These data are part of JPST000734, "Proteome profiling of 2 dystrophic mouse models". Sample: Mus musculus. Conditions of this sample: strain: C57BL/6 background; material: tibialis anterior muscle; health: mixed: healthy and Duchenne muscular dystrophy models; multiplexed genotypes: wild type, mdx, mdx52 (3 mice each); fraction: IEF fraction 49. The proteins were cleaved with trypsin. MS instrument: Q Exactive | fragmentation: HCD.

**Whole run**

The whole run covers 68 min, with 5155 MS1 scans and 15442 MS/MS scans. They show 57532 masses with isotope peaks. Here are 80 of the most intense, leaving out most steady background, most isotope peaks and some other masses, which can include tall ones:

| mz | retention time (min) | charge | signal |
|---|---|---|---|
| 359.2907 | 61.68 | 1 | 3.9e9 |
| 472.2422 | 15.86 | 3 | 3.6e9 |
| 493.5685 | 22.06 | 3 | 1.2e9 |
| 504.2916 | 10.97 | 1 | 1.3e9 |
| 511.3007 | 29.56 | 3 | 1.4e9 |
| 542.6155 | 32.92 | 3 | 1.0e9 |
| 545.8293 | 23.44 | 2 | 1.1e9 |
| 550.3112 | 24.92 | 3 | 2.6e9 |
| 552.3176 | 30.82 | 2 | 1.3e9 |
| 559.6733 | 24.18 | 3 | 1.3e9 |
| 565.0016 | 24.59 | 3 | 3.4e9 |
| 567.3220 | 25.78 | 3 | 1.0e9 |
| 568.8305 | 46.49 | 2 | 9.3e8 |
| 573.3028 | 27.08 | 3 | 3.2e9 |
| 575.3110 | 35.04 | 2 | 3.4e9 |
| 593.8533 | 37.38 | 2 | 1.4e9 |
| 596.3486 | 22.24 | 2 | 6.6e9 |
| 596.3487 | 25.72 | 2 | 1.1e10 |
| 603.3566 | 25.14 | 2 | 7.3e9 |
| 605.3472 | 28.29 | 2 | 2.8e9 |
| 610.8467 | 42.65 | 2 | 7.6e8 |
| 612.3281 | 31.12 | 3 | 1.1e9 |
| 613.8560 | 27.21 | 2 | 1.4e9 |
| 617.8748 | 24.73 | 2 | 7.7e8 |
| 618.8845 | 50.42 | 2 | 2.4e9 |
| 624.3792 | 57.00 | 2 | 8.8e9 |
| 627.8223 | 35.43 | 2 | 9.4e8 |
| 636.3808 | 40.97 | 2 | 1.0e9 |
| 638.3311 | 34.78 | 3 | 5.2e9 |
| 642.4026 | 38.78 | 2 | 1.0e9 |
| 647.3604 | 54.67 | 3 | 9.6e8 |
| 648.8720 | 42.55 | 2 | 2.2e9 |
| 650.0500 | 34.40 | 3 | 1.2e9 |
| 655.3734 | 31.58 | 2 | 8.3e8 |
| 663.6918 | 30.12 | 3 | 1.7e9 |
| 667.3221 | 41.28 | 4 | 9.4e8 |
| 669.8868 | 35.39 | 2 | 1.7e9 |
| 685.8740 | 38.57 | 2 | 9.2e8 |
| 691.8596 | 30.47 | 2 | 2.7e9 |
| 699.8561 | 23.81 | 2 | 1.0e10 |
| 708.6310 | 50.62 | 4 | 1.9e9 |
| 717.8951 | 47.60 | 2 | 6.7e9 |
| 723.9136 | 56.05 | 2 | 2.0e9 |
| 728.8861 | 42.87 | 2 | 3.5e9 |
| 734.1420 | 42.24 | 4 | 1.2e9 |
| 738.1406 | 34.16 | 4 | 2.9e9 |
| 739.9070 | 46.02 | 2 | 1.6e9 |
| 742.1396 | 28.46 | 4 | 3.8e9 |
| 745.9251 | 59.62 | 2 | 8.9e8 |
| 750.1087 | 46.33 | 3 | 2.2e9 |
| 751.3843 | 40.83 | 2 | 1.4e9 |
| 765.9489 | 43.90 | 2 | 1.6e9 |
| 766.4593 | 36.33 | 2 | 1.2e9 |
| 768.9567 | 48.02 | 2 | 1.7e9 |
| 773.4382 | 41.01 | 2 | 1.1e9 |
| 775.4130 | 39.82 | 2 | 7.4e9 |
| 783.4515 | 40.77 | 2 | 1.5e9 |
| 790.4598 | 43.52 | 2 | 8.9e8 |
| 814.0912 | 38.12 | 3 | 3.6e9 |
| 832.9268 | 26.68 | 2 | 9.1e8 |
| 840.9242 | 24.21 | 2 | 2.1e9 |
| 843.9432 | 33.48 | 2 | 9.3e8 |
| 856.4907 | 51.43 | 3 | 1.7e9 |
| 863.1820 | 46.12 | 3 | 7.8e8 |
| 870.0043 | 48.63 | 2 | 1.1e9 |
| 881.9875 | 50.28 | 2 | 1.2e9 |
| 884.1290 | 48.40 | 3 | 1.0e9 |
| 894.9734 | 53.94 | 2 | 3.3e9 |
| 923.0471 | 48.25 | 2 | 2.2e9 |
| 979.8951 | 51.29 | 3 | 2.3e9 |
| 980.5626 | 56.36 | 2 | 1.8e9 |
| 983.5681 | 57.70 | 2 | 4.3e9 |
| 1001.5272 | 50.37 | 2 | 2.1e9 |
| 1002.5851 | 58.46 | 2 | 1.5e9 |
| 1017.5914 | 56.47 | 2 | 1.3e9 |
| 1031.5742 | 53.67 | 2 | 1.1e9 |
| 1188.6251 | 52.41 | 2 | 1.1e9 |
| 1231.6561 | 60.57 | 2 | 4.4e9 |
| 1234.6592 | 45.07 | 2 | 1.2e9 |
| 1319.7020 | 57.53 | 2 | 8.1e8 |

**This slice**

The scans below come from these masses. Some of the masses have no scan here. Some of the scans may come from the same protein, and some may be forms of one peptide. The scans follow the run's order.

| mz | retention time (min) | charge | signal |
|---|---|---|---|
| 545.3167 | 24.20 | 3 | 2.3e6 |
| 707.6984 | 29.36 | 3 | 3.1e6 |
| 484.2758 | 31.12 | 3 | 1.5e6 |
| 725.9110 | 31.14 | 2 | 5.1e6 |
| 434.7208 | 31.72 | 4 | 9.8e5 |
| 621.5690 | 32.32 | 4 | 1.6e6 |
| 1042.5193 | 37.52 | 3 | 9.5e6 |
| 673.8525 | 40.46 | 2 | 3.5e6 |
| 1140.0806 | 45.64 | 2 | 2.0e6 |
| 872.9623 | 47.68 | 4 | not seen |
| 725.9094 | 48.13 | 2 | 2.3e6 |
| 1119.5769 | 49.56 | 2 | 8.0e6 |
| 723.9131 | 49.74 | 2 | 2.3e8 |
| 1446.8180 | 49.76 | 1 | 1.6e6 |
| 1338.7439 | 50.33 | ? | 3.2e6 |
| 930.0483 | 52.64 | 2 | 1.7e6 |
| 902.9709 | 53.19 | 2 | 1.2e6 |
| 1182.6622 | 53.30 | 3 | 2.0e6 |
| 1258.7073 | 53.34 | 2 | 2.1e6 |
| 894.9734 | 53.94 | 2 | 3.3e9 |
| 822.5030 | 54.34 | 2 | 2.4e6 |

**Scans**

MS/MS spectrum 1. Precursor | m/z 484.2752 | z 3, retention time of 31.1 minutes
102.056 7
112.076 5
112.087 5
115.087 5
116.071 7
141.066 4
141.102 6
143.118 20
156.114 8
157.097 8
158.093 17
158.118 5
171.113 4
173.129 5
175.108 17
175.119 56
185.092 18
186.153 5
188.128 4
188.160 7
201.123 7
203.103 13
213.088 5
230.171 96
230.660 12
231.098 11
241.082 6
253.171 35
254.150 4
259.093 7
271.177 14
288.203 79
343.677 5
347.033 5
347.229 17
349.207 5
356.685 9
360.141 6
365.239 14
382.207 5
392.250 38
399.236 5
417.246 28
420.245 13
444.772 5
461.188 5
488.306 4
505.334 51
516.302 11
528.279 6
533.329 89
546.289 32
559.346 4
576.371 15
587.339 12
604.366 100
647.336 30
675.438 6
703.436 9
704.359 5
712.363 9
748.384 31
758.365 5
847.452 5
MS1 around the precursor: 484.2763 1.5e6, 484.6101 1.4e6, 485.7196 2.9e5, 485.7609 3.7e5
Possible identities:
1. (+229.16)-W(+3.99)IAVTTEEIR (90%)
Protein: Titin (Ttn, A2ASS6)
Fragment annotation: y1 +R 175.12 | y2 +I 288.20 | y3 +E 417.25 | y4 +E 546.29 | y5 +T 647.34 | y6 +T 748.38 | y7 +V 847.45 | b1 +(+229.16)-W(+3.99) 420.25 | b2 +I 533.33 | b3 +A 604.37 | b4 +V 703.44 | y1-17 158.09 | y2-17 271.18 | y3-18 399.24 | y4-18 528.28 | a1 392.25 | a2 505.33 | a3 576.37 | a4 675.44 | internal-AV-28 143.12 | internal-AV 171.11 | internal-VT-28 173.13 | internal-TT-28 175.11 | internal-TT-18 185.09 | internal-VT 201.12 | internal-TT 203.10 | internal-TE-18 213.09 | internal-TE 231.10 | internal-EE-18 241.08 | internal-EE 259.09 | internal-TEE 360.14 | internal-TTEE 461.19 | Imm-E 102.06 | Imm-R-17 112.09 | intact tag 230.17

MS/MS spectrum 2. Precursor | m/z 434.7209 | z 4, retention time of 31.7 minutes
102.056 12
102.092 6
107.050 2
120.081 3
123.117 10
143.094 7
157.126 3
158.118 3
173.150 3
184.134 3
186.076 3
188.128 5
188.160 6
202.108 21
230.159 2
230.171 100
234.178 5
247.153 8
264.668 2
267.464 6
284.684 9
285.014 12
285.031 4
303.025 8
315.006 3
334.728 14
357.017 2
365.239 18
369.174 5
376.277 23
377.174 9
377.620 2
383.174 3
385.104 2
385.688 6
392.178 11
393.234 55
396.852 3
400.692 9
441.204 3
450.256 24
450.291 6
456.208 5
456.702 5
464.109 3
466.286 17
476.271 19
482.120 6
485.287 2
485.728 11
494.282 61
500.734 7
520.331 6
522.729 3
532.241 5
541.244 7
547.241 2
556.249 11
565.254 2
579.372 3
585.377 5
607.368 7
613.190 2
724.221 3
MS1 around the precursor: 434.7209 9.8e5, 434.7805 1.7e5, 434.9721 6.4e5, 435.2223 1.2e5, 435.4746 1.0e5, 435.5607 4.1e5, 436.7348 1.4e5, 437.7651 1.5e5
Possible identities:
1. (+229.16)-YTIEAENQSGK(+229.16) with a calcium ion in place of two protons (+37.947 Da) (unlocalised) (90%)
Protein: Titin (Ttn, A2ASS6)
Fragment annotation: y1 +K(+229.16) 376.28 | y3 +SG 520.33 | y7(2+) 500.73 | y8(2+) +E 565.25 | b1 +(+229.16)-Y 393.23 | b2 +T 494.28 | b3 +I 607.37 | y6-18(2+) 456.21 | y6-17(2+) 456.70 | y8-18(2+) 556.25 | b2-18 476.27 | a1 365.24 | a2 466.29 | a3 579.37 | internal-EAE(+37.95)N 482.12 | Imm-E 102.06 | intact tag 230.17

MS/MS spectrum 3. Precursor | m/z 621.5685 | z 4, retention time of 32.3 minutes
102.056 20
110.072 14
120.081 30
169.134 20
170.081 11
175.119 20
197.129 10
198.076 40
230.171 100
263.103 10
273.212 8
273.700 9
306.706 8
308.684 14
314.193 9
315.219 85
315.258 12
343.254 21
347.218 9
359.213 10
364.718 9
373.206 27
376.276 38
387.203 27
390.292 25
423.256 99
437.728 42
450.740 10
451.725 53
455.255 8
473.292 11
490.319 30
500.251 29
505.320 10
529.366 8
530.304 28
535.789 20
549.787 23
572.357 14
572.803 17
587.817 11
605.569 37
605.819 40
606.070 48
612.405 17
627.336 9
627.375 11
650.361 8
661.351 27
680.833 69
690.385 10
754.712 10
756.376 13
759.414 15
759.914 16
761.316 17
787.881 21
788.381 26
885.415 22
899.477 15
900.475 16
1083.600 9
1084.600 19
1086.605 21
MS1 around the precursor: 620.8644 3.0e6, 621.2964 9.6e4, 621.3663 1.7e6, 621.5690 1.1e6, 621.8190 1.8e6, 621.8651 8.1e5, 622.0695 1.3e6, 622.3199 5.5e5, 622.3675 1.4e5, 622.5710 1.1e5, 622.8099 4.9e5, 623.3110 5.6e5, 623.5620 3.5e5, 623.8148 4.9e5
Possible identities:
1. (+229.16)-EREEEPVFDVDSEM(+15.99)R(+14.02)K(+229.16) (80%)
2. (+229.16)-EREEEPVFDVDSE(+14.02)M(+15.99)RK(+229.16) (5%)
The site of the modification is ambiguous.
Protein: Titin (Ttn, A2ASS6)
Fragment annotation (first sequence): y1 +K(+229.16) 376.28 | y2(2+) +R(+14.02) 273.70 | y3(2+) +M(+15.99) 347.22 | y5(2+) +SE 455.26 | b1 +(+229.16)-E 359.21 | b4(2+) +REE 387.20 | b5(2+) +E 451.73 | b6(2+) +P 500.25 | b7(2+) +V 549.79 | b9(2+) +FD 680.83 | b11(2+) +VD 787.88 | y2-17 529.37 | y3-64(2+) 315.22 | y5-64(2+) 423.26 | b3-17 627.34 | b4-17 756.38 | b5-17 885.42 | prec-64(4+) 605.57 | Imm-E 102.06 | Imm-F 120.08 | intact tag 230.17 | prec-64(4+) M+1 605.82 | prec-64(4+) M+2 606.07 | b11(2+) M+1 788.38

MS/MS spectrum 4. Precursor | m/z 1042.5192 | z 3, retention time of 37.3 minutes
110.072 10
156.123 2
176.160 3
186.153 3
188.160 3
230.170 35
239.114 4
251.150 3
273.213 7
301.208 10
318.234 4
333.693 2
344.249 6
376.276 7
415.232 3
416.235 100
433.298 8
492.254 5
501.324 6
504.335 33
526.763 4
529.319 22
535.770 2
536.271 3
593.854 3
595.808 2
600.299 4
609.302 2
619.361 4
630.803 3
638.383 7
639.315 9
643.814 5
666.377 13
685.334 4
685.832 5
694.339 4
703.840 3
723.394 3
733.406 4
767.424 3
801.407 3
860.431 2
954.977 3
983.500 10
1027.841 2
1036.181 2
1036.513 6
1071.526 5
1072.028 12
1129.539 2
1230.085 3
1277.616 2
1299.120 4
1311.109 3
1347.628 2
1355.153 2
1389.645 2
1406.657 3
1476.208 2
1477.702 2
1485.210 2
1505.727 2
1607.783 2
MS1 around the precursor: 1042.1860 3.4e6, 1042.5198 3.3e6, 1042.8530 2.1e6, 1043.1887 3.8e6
Possible identities:
1. (+229.16)-ADIHTTDSFSTLTVENC(+57.02)NRNDAGK(+229.16) at M+1 (99%)
Protein: Titin (Ttn, A2ASS6)
Fragment annotation: y1 +K(+229.16) 376.28 | y2 +G 433.30 | y3 +A 504.34 | y4 +D 619.36 | y5 +N 733.41 | y9 1277.62 | y9(2+) 639.32 | y10 +E 1406.66 | y10(2+) 703.84 | y11 +V 1505.73 | y13(2+) +LT 860.43 | y17(2+) 1071.53 | y20(2+) +TTD 1230.09 | y22(2+) +IH 1355.15 | b1 +(+229.16)-A 301.21 | b2 +D 416.24 | b3 +I 529.32 | b4 +H 666.38 | b4(2+) 333.69 | b5 +T 767.42 | b7 +TD 983.50 | b7(2+) 492.25 | b8(2+) +S 535.77 | b9(2+) +F 609.30 | b21(2+) 1311.11 | y9-17(2+) 630.80 | y10-17 1389.65 | b8-18(2+) 526.76 | b9-18(2+) 600.30 | b10-18(2+) 643.81 | b11-18(2+) 694.34 | b13-18(2+) 801.41 | a1 273.21 | a3 501.32 | a4 638.38 | prec-18(3+) 1036.18 | prec-17(3+) 1036.51 | internal-HT 239.11 | internal-IH 251.15 | Imm-H 110.07 | intact tag 230.17 | b8(2+) M+1 536.27 | y17(2+) M+1 1072.03

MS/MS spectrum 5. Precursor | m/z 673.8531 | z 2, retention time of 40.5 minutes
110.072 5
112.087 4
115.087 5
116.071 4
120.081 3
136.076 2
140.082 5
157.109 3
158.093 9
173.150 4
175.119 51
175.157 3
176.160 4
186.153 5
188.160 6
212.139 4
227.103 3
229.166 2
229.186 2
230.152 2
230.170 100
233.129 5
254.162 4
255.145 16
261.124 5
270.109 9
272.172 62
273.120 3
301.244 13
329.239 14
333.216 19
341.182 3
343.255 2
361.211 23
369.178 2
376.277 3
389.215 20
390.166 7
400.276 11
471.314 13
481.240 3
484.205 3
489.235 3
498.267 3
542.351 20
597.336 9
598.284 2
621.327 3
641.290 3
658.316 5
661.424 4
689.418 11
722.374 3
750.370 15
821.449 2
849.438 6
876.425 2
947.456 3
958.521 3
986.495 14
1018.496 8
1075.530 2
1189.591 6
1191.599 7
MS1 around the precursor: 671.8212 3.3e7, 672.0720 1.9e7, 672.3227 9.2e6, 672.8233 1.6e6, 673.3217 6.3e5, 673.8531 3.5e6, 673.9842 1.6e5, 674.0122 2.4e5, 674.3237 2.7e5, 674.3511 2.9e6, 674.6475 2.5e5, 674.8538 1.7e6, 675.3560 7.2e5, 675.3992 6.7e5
Possible identities:
1. (+229.16)-MPYEVPEPR (99%)
Protein: Titin (Ttn, A2ASS6)
Fragment annotation: y1 +R 175.12 | y2 +P 272.17 | y4 +PE 498.27 | y5 +V 597.34 | y8 +PYE 986.50 | b1 +(+229.16)-M 361.21 | b3 +PY 621.33 | b4 +E 750.37 | b5 +V 849.44 | b7 +PE 1075.53 | y1-18 157.11 | y1-17 158.09 | y2-18 254.16 | y2-17 255.15 | y4-17 481.24 | a1 333.22 | a4 722.37 | a5 821.45 | internal-PYE 390.17 | internal-PYEV 489.24 | Imm-R-17 112.09 | Imm-Y 136.08 | intact tag 230.17
Looks chimeric with: (+229.16)-VAAAFPGDVDR, 2+, precursor 673.87. Ions: y3 389.22 | b2 400.28 | b3 471.31 | b4 542.35 | y6 658.32 | b5 689.42 | y8 876.43 | y9 947.46 | b8 958.52 | y10 1018.50

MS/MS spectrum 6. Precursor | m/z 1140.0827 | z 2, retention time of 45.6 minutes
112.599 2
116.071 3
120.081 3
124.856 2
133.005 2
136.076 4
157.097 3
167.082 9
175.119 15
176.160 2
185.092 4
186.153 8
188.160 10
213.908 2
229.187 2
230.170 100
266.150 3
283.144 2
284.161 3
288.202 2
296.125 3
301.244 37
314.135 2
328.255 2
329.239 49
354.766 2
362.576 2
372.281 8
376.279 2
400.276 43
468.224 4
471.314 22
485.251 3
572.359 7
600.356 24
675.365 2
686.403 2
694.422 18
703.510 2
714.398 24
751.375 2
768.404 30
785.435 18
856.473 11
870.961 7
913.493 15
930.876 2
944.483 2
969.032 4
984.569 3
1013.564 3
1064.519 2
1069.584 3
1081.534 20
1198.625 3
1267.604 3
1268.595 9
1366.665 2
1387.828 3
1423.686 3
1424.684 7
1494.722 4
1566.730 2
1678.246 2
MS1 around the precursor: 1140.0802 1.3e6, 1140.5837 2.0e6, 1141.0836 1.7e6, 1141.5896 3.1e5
Possible identities:
1. (+229.16)-VAAENAAGVGEPSEPSVFYR (99%)
Protein: Titin (Ttn, A2ASS6)
Fragment annotation: y1 +R 175.12 | y3 +FY 485.25 | y6 +PSV 768.40 | y9 +PSE 1081.53 | y11 +GE 1267.60 | y12 +V 1366.67 | y13 +G 1423.69 | y14 +A 1494.72 | b1 +(+229.16)-V 329.24 | b2 +A 400.28 | b3 +A 471.31 | b4 +E 600.36 | b5 +N 714.40 | b6 +A 785.44 | b7 +A 856.47 | b8 +G 913.49 | b10 +VG 1069.58 | b11 +E 1198.63 | y3-17 468.22 | y6-17 751.38 | a1 301.24 | a2 372.28 | a4 572.36 | a5 686.40 | internal-GV 157.10 | internal-PS-18 167.08 | internal-PS 185.09 | internal-PSV-18 266.15 | internal-PSV 284.16 | internal-EPS-18 296.13 | internal-EPS 314.14 | Imm-F 120.08 | Imm-Y 136.08 | intact tag 230.17

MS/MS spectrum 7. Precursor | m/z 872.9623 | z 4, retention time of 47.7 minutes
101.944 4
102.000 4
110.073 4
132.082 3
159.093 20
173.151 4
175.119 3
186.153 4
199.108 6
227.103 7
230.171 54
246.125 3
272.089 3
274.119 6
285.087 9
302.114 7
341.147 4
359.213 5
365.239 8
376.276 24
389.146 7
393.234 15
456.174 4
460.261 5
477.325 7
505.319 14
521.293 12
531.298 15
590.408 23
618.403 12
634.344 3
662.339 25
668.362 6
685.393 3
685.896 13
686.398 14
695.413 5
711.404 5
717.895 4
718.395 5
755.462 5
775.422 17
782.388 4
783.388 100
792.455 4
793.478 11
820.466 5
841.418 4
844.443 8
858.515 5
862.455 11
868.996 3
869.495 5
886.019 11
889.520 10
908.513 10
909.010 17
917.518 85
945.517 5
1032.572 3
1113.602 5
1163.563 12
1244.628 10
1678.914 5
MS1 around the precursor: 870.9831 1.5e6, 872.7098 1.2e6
Possible identities:
1. (+229.16)-ETAMLSWDVPENDGGAPVK(+229.16)NYHIEK(+229.16) at M+1 (99%)
Protein: Titin (Ttn, A2ASS6)
Fragment annotation: y1 +K(+229.16) 376.28 | y2 +E 505.32 | y3 +I 618.40 | y4 +H 755.46 | y6 +NY 1032.57 | y7(2+) +K(+229.16) 695.41 | y9(2+) +PV 793.48 | y12(2+) +GGA 886.02 | y16(2+) 1113.60 | b1 +(+229.16)-E 359.21 | b2 +T 460.26 | b3 +A 531.30 | b4 +M 662.34 | b5 +L 775.42 | b6 +S 862.46 | b8 +WD 1163.56 | b6-18 844.44 | b9-18 1244.63 | a4 634.34 | internal-PEN 341.15 | internal-SWD 389.15 | internal-PEND 456.17 | Imm-H 110.07 | Imm-W 159.09 | intact tag 230.17

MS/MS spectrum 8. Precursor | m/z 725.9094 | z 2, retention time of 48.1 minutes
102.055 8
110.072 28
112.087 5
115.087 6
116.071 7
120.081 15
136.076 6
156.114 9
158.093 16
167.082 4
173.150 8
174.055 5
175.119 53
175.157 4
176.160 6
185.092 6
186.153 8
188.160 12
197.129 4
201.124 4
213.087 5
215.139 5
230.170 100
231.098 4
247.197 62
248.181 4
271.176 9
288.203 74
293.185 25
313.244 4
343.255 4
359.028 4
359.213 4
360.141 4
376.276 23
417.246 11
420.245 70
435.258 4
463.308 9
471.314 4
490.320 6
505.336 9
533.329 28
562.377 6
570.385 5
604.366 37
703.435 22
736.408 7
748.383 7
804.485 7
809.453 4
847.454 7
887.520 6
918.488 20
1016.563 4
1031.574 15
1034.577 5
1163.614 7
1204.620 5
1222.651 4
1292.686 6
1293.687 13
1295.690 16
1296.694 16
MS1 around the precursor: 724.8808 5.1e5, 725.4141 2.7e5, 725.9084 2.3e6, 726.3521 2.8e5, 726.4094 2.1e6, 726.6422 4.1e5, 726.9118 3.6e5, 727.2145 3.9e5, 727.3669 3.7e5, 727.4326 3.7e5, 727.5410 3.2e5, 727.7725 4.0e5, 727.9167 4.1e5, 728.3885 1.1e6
The same neutral mass as scan 1, at another charge, but 17 min later. Shared peaks include that scan's b2, b3, b4, y1, y2, y3, y6 and y7.
Possible identities:
1. (+229.16)-W(+3.99)IAVTTEEIR (90%)
Protein: Titin (Ttn, A2ASS6)
Fragment annotation: y1 +R 175.12 | y2 +I 288.20 | y3 +E 417.25 | y6 +TTE 748.38 | y7 +V 847.45 | y8 +A 918.49 | y9 +I 1031.57 | b1 +(+229.16)-W(+3.99) 420.25 | b2 +I 533.33 | b3 +A 604.37 | b4 +V 703.44 | b5 +T 804.49 | b7 +TE 1034.58 | b8 +E 1163.61 | y1-17 158.09 | y2-17 271.18 | b6-18 887.52 | b7-18 1016.56 | a2 505.34 | internal-VT 201.12 | internal-TE-18 213.09 | internal-TE 231.10 | internal-TEE 360.14 | Imm-E 102.06 | Imm-R-17 112.09 | intact tag 230.17

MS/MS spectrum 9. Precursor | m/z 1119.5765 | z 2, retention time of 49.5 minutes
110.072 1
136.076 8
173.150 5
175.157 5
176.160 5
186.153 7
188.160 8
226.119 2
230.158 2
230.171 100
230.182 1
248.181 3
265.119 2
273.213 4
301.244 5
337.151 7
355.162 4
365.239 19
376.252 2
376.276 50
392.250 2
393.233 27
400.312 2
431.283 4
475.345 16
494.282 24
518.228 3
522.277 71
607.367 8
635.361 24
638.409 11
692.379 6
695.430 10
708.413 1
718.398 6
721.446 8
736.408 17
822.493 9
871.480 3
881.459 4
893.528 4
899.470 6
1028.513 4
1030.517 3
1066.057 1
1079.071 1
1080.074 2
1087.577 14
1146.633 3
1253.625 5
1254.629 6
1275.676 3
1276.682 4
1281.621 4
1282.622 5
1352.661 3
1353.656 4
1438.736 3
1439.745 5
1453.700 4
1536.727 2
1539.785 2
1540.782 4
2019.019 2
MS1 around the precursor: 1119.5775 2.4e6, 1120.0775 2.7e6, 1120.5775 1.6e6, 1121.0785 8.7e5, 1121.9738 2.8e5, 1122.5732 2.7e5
Possible identities:
1. (+229.16)-YEITYED(-18.01)GVATM(+15.99)YVK(+229.16) (85%)
Protein: Titin (Ttn, A2ASS6)
Fragment annotation: y1 +K(+229.16) 376.28 | y2 +V 475.35 | y3 +Y 638.41 | b1 +(+229.16)-Y 393.23 | b2 +E 522.28 | b3 +I 635.36 | b4 +T 736.41 | b5 +Y 899.47 | b6 +E 1028.51 | b9 +D(-18.01)GV 1281.62 | b10 +A 1352.66 | b11 +T 1453.70 | y4-64 721.45 | y5-64 822.49 | y6-64 893.53 | y9-64 1146.63 | y10-64 1275.68 | y11-64 1438.74 | y12-64 1539.79 | b4-18 718.40 | b5-18 881.46 | a1 365.24 | a2 494.28 | a3 607.37 | a4 708.41 | a5 871.48 | a9 1253.63 | prec-64(2+) 1087.58 | internal-TY 265.12 | Imm-Y 136.08 | intact tag 230.17 | a9 M+1 1254.63 | y10-64 M+1 1276.68 | b9 M+1 1282.62 | b10 M+1 1353.66 | y11-64 M+1 1439.75

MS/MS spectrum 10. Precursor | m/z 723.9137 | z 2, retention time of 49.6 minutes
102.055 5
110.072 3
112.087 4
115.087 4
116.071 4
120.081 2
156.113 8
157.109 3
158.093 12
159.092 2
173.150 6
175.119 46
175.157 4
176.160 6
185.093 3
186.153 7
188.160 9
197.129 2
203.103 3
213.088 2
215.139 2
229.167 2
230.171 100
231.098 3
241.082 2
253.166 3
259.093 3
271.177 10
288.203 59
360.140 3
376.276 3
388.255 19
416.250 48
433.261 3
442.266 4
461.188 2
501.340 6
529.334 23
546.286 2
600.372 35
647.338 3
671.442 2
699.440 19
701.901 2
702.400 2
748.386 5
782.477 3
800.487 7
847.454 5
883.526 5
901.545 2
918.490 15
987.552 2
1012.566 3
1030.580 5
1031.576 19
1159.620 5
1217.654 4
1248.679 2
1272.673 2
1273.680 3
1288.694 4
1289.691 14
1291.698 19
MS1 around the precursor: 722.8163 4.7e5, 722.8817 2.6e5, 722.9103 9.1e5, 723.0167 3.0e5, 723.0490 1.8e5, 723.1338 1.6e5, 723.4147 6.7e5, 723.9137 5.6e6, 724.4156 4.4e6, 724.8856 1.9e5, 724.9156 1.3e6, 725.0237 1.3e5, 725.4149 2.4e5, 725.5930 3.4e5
Against scan 1, this peptide measures about 3.99 Da lighter. Recurring here: that scan's y1, y2, y4, y5, y6 and y7. Moved by the same mass: scan 1's b1 to 416.25, b2 to 529.33, b3 to 600.37, b4 to 699.44.
Possible identities:
1. (+229.16)-WIAVTTEEIR (99%)
Protein: Titin (Ttn, A2ASS6)
Fragment annotation: y1 +R 175.12 | y2 +I 288.20 | y4 +EE 546.29 | y5 +T 647.34 | y6 +T 748.39 | y7 +V 847.45 | y8 +A 918.49 | y9 +I 1031.58 | b1 +(+229.16)-W 416.25 | b2 +I 529.33 | b3 +A 600.37 | b4 +V 699.44 | b5 +T 800.49 | b7 +TE 1030.58 | b8 +E 1159.62 | y1-18 157.11 | y1-17 158.09 | y2-17 271.18 | b5-18 782.48 | b6-18 883.53 | b7-18 1012.57 | a1 388.26 | a2 501.34 | a4 671.44 | internal-TT-18 185.09 | internal-TT 203.10 | internal-TE-18 213.09 | internal-TE 231.10 | internal-EE-18 241.08 | internal-EE 259.09 | internal-TEE 360.14 | internal-TTEE 461.19 | Imm-E 102.06 | Imm-R-17 112.09 | Imm-W 159.09 | intact tag 230.17

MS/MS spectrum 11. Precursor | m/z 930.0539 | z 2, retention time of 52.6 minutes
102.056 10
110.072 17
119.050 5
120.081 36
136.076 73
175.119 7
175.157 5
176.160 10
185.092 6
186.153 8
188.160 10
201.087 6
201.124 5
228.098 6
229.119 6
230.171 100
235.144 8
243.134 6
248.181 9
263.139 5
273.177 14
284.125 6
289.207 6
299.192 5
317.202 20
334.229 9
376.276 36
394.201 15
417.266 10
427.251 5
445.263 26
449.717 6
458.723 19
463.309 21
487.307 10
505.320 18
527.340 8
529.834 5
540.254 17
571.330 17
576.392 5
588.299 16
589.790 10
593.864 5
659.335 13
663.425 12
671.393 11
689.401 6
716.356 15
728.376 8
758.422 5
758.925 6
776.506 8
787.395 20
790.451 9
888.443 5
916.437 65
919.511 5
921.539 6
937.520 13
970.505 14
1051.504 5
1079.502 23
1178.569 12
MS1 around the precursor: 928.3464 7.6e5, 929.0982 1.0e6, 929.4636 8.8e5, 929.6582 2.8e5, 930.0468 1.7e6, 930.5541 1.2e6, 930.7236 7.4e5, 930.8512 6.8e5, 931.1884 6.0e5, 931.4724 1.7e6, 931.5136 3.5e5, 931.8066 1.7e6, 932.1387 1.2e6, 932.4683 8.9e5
Possible identities:
1. (+229.16)-SQPGELEILSISK(+229.16) (99%)
Protein: Titin (Ttn, A2ASS6)
Fragment annotation: y1 +K(+229.16) 376.28 | y2 +S 463.31 | y3 +I 576.39 | y4 +S 663.43 | y5 +L 776.51 | b1 +(+229.16)-S 317.20 | b2 +Q 445.26 | b5 +PGE 728.38 | b7 +LE 970.51 | b2-18 427.25 | a1 289.21 | a2 417.27 | prec-17(2+) 921.54 | Imm-E 102.06 | intact tag 230.17

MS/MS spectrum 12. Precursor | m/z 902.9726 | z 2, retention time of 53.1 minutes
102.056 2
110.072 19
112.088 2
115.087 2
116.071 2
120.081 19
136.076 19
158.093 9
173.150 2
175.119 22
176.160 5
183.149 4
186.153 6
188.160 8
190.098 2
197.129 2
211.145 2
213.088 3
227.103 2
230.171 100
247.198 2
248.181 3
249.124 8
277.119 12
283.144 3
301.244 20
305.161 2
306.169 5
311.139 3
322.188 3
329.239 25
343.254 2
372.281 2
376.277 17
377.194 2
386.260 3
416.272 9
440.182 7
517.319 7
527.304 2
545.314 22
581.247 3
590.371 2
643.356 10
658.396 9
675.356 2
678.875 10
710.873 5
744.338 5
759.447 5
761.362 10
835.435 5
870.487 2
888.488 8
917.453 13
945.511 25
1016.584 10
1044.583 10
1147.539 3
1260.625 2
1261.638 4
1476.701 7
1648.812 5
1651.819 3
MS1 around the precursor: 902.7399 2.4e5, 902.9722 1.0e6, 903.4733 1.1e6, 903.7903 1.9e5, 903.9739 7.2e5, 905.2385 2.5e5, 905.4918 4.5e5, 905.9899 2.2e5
Possible identities:
1. (+229.16)-VSELTEGVP(+15.99)YYFR (70%)
Protein: Titin (Ttn, A2ASS6), if the peptide is right
Fragment annotation: y1 +R 175.12 | y2 +F 322.19 | y5 +P(+15.99)YY 761.36 | y7 +GV 917.45 | y9 +TE 1147.54 | y10 +L 1260.63 | y12 +SE 1476.70 | b1 +(+229.16)-V 329.24 | b2 +S 416.27 | b3 +E 545.31 | b4 +L 658.40 | b5 +T 759.45 | b6 +E 888.49 | b7 +G 945.51 | b8 +V 1044.58 | y1-17 158.09 | y2-17 305.16 | y5-17 744.34 | b3-18 527.30 | a1 301.24 | a3 517.32 | a8 1016.58 | internal-P(+15.99)Y-28 249.12 | internal-P(+15.99)Y 277.12 | internal-YF-28 283.14 | internal-YF 311.14 | internal-P(+15.99)YY 440.18 | Imm-E 102.06 | Imm-R-17 112.09 | Imm-F 120.08 | Imm-Y 136.08 | intact tag 230.17

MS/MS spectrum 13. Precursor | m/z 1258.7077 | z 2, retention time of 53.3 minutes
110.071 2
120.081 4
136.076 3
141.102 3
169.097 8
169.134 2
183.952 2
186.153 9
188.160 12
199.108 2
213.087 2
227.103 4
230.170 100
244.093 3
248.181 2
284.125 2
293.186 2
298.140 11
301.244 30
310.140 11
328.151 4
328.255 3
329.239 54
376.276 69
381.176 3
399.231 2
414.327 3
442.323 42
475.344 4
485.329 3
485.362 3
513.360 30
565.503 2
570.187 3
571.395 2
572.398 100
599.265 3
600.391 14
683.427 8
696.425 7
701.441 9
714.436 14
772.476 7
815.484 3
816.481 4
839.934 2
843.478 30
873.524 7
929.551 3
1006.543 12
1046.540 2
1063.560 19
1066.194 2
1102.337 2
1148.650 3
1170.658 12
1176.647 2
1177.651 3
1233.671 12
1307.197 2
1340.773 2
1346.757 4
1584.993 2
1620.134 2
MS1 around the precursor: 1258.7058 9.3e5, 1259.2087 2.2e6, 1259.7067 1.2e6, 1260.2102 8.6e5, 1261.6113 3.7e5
Possible identities:
1. (+229.16)-VLASNEYGIGLPAETAEPVK(+229.16) (99%)
Protein: Titin (Ttn, A2ASS6)
Fragment annotation: y1 +K(+229.16) 376.28 | y2 +V 475.34 | y3 +P 572.40 | y4 +E 701.44 | y5 +A 772.48 | y6 +T 873.52 | y9 +PAE 1170.66 | y11 +GL 1340.77 | b1 +(+229.16)-V 329.24 | b2 +L 442.32 | b3 +A 513.36 | b4 +S 600.39 | b5 +N 714.44 | b6 +E 843.48 | b7 +Y 1006.54 | b8 +G 1063.56 | b9 +I 1176.65 | b10 +G 1233.67 | b11 +L 1346.76 | y4-18 683.43 | b5-18 696.43 | b8-17 1046.54 | a1 301.24 | a2 414.33 | a3 485.36 | a6 815.48 | a9 1148.65 | internal-PA-28 141.10 | internal-PA 169.10 | internal-EP-28 199.11 | internal-EP 227.10 | internal-NE 244.09 | internal-PAE 298.14 | internal-PAETAE 599.27 | Imm-Y 136.08 | intact tag 230.17 | b9 M+1 1177.65

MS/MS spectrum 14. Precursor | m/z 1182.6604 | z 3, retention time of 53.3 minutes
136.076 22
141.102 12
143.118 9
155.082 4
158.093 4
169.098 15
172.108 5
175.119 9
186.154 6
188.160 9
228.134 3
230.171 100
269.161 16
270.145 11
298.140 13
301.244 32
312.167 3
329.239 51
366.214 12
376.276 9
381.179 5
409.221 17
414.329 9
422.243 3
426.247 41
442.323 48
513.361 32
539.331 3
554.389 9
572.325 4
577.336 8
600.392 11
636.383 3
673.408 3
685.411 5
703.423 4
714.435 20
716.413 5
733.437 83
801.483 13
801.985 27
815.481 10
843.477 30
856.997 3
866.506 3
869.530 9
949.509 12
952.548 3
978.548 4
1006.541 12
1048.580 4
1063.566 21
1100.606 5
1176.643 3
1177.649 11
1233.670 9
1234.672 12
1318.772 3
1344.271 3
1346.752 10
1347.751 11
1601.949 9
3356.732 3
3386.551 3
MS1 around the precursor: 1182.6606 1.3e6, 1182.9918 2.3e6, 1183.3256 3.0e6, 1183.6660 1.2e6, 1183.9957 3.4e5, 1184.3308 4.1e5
Compared with scan 13, the neutral mass is about 1029.56 Da heavier. Recurring here: that scan's b4, b5, b6, b7, b8, b9, b10 and b11. Shifted by that mass: that scan's y3 to 1601.95 (y13 here).
Possible identities:
1. (+229.16)-VLASNEYGIGLPAETAEPVK(+229.16)VSEPPLPPGR (99%)
Protein: Titin (Ttn, A2ASS6)
Fragment annotation: y1 +R 175.12 | y4 +PPG 426.25 | y5 +L 539.33 | y6 +P 636.38 | y7 +P 733.44 | y9 +SE 949.51 | y10 +V 1048.58 | y11(2+) +K(+229.16) 703.42 | y13 +PV 1601.95 | y13(2+) 801.48 | y19(2+) 1100.61 | b1 +(+229.16)-V 329.24 | b2 +L 442.32 | b3 +A 513.36 | b4 +S 600.39 | b5 +N 714.44 | b6 +E 843.48 | b7 +Y 1006.54 | b8 +G 1063.57 | b9 +I 1176.64 | b10 +G 1233.67 | b11 +L 1346.75 | y1-17 158.09 | y3-17 312.17 | y4-17 409.22 | y7-17 716.41 | y14-18(2+) 857.00 | a1 301.24 | a2 414.33 | a6 815.48 | a7 978.55 | internal-PA-28 141.10 | internal-PG 155.08 | internal-PA 169.10 | internal-GIG 228.13 | internal-PAE 298.14 | internal-PVK(+229.16) 554.39 | internal-K(+229.16)VSE 673.41 | internal-PVK(+229.16)VSE 869.53 | Imm-Y 136.08 | intact tag 230.17 | b10 M+1 1234.67 | b11 M+1 1347.75

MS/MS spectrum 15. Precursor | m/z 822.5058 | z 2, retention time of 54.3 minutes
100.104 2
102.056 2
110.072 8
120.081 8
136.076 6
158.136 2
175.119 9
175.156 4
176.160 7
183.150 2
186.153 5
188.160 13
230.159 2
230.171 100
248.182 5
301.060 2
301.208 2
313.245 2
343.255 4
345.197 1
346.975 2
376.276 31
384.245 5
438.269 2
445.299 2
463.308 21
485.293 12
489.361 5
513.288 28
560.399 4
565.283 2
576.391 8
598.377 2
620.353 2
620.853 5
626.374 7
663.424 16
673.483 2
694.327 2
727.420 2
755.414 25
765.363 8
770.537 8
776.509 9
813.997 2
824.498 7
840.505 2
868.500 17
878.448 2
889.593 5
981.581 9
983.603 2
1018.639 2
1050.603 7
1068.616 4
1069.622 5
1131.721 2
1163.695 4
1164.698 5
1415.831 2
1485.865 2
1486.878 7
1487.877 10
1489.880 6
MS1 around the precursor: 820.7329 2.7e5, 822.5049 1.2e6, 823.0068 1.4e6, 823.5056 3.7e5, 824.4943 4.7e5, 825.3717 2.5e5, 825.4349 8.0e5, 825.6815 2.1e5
Compared with scan 11, this peptide measures about 215.10 Da lighter. The peaks in common include that scan's y1, y2, y3, y4 and y5. Shifted by that mass: scan 11's b5 to 513.29 (b3 here), b7 to 755.41 (b5 here).
Possible identities:
1. (+229.16)-PGELEILSISK(+229.16) (99%)
Protein: Titin (Ttn, A2ASS6)
Fragment annotation: y1 +K(+229.16) 376.28 | y2 +S 463.31 | y3 +I 576.39 | y4 +S 663.42 | y5 +L 776.51 | y6 +I 889.59 | y6(2+) 445.30 | y7 +E 1018.64 | y8 +L 1131.72 | b2 +(+229.16)-PG 384.25 | b3 +E 513.29 | b4 +L 626.37 | b5 +E 755.41 | b6 +I 868.50 | b7 +L 981.58 | b8 +S 1068.62 | b8-18 1050.60 | b9-18 1163.70 | a3 485.29 | a4 598.38 | a5 727.42 | a6 840.51 | prec-17(2+) 814.00 | Imm-E 102.06 | intact tag 230.17 | b8 M+1 1069.62 | b9-18 M+1 1164.70

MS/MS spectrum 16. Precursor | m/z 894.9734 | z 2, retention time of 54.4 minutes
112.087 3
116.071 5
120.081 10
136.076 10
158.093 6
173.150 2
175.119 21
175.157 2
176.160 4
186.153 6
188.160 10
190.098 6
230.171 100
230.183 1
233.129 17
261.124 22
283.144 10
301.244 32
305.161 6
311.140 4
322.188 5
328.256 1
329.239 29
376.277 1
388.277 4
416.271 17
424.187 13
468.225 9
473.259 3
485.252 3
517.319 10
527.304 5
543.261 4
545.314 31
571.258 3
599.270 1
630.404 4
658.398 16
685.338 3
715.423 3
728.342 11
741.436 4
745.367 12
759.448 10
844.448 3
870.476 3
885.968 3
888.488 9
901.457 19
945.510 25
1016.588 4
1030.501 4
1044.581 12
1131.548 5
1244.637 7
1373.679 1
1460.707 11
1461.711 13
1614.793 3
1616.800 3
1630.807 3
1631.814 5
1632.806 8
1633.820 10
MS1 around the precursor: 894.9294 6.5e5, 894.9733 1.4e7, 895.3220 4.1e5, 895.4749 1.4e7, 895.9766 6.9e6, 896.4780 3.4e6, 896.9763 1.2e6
Possible identities:
1. (+229.16)-VSELTEGVPYYFR (99%)
Protein: Titin (Ttn, A2ASS6)
Fragment annotation: y1 +R 175.12 | y2 +F 322.19 | y3 +Y 485.25 | y5 +PY 745.37 | y7 +GV 901.46 | y8 +E 1030.50 | y9 +T 1131.55 | y10 +L 1244.64 | y11 +E 1373.68 | y12 +S 1460.71 | b1 +(+229.16)-V 329.24 | b2 +S 416.27 | b3 +E 545.31 | b4 +L 658.40 | b5 +T 759.45 | b6 +E 888.49 | b7 +G 945.51 | b8 +V 1044.58 | y1-17 158.09 | y2-17 305.16 | y3-17 468.23 | y5-17 728.34 | b3-18 527.30 | b5-18 741.44 | b6-18 870.48 | a1 301.24 | a2 388.28 | a3 517.32 | a4 630.40 | a8 1016.59 | prec-18(2+) 885.97 | internal-PY-28 233.13 | internal-PY 261.12 | internal-YF-28 283.14 | internal-YF 311.14 | internal-PYY 424.19 | internal-PYYF 571.26 | Imm-R-17 112.09 | Imm-F 120.08 | Imm-Y 136.08 | intact tag 230.17 | y12 M+1 1461.71

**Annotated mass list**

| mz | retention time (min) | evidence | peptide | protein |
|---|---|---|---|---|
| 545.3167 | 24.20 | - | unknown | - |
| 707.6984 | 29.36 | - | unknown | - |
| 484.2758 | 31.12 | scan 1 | (+229.16)-W(+3.99)IAVTTEEIR | Ttn |
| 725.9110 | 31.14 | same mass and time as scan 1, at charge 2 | (+229.16)-W(+3.99)IAVTTEEIR | Ttn |
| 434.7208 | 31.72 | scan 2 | (+229.16)-YTIEAENQSGK(+229.16) + a calcium ion in place of two protons (+37.947 Da) (site open) | Ttn |
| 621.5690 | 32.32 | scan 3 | (+229.16)-EREEEPVFDVDSEM(+15.99)R(+14.02)K(+229.16) (site uncertain) | Ttn |
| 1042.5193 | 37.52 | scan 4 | (+229.16)-ADIHTTDSFSTLTVENC(+57.02)NRNDAGK(+229.16) at M+1 | Ttn |
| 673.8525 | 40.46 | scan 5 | (+229.16)-MPYEVPEPR | Ttn |
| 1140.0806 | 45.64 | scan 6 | (+229.16)-VAAENAAGVGEPSEPSVFYR | Ttn |
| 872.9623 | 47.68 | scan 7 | (+229.16)-ETAMLSWDVPENDGGAPVK(+229.16)NYHIEK(+229.16) at M+1 | Ttn |
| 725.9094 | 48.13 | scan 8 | (+229.16)-W(+3.99)IAVTTEEIR | Ttn |
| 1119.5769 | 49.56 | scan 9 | (+229.16)-YEITYED(-18.01)GVATM(+15.99)YVK(+229.16) | Ttn |
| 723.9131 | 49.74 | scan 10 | (+229.16)-WIAVTTEEIR | Ttn |
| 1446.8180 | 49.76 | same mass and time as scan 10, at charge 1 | (+229.16)-WIAVTTEEIR | Ttn |
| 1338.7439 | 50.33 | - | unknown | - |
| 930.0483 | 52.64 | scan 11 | (+229.16)-SQPGELEILSISK(+229.16) | Ttn |
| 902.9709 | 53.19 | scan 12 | (+229.16)-VSELTEGVP(+15.99)YYFR (uncertain) | Ttn, if the peptide is right |
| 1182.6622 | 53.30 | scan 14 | (+229.16)-VLASNEYGIGLPAETAEPVK(+229.16)VSEPPLPPGR | Ttn |
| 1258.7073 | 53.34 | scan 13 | (+229.16)-VLASNEYGIGLPAETAEPVK(+229.16) | Ttn |
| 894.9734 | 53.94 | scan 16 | (+229.16)-VSELTEGVPYYFR | Ttn |
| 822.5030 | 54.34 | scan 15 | (+229.16)-PGELEILSISK(+229.16) | Ttn |

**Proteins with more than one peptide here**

- Scans 1, 2, 3, 4, 5, 6, 7, 8, 9, 10, 11, 13, 14, 15 and 16: 13 peptides of Titin (Ttn, A2ASS6). These scans cover residues 26765-26784, 27061-27090, 27968-27983, 28081-28105, 30191-30214, 30298-30310, 31304-31314, 32221-32233, 32660-32669, 33404-33418 and 33758-33766 of its 35213 residues. Scan 12 may belong here too.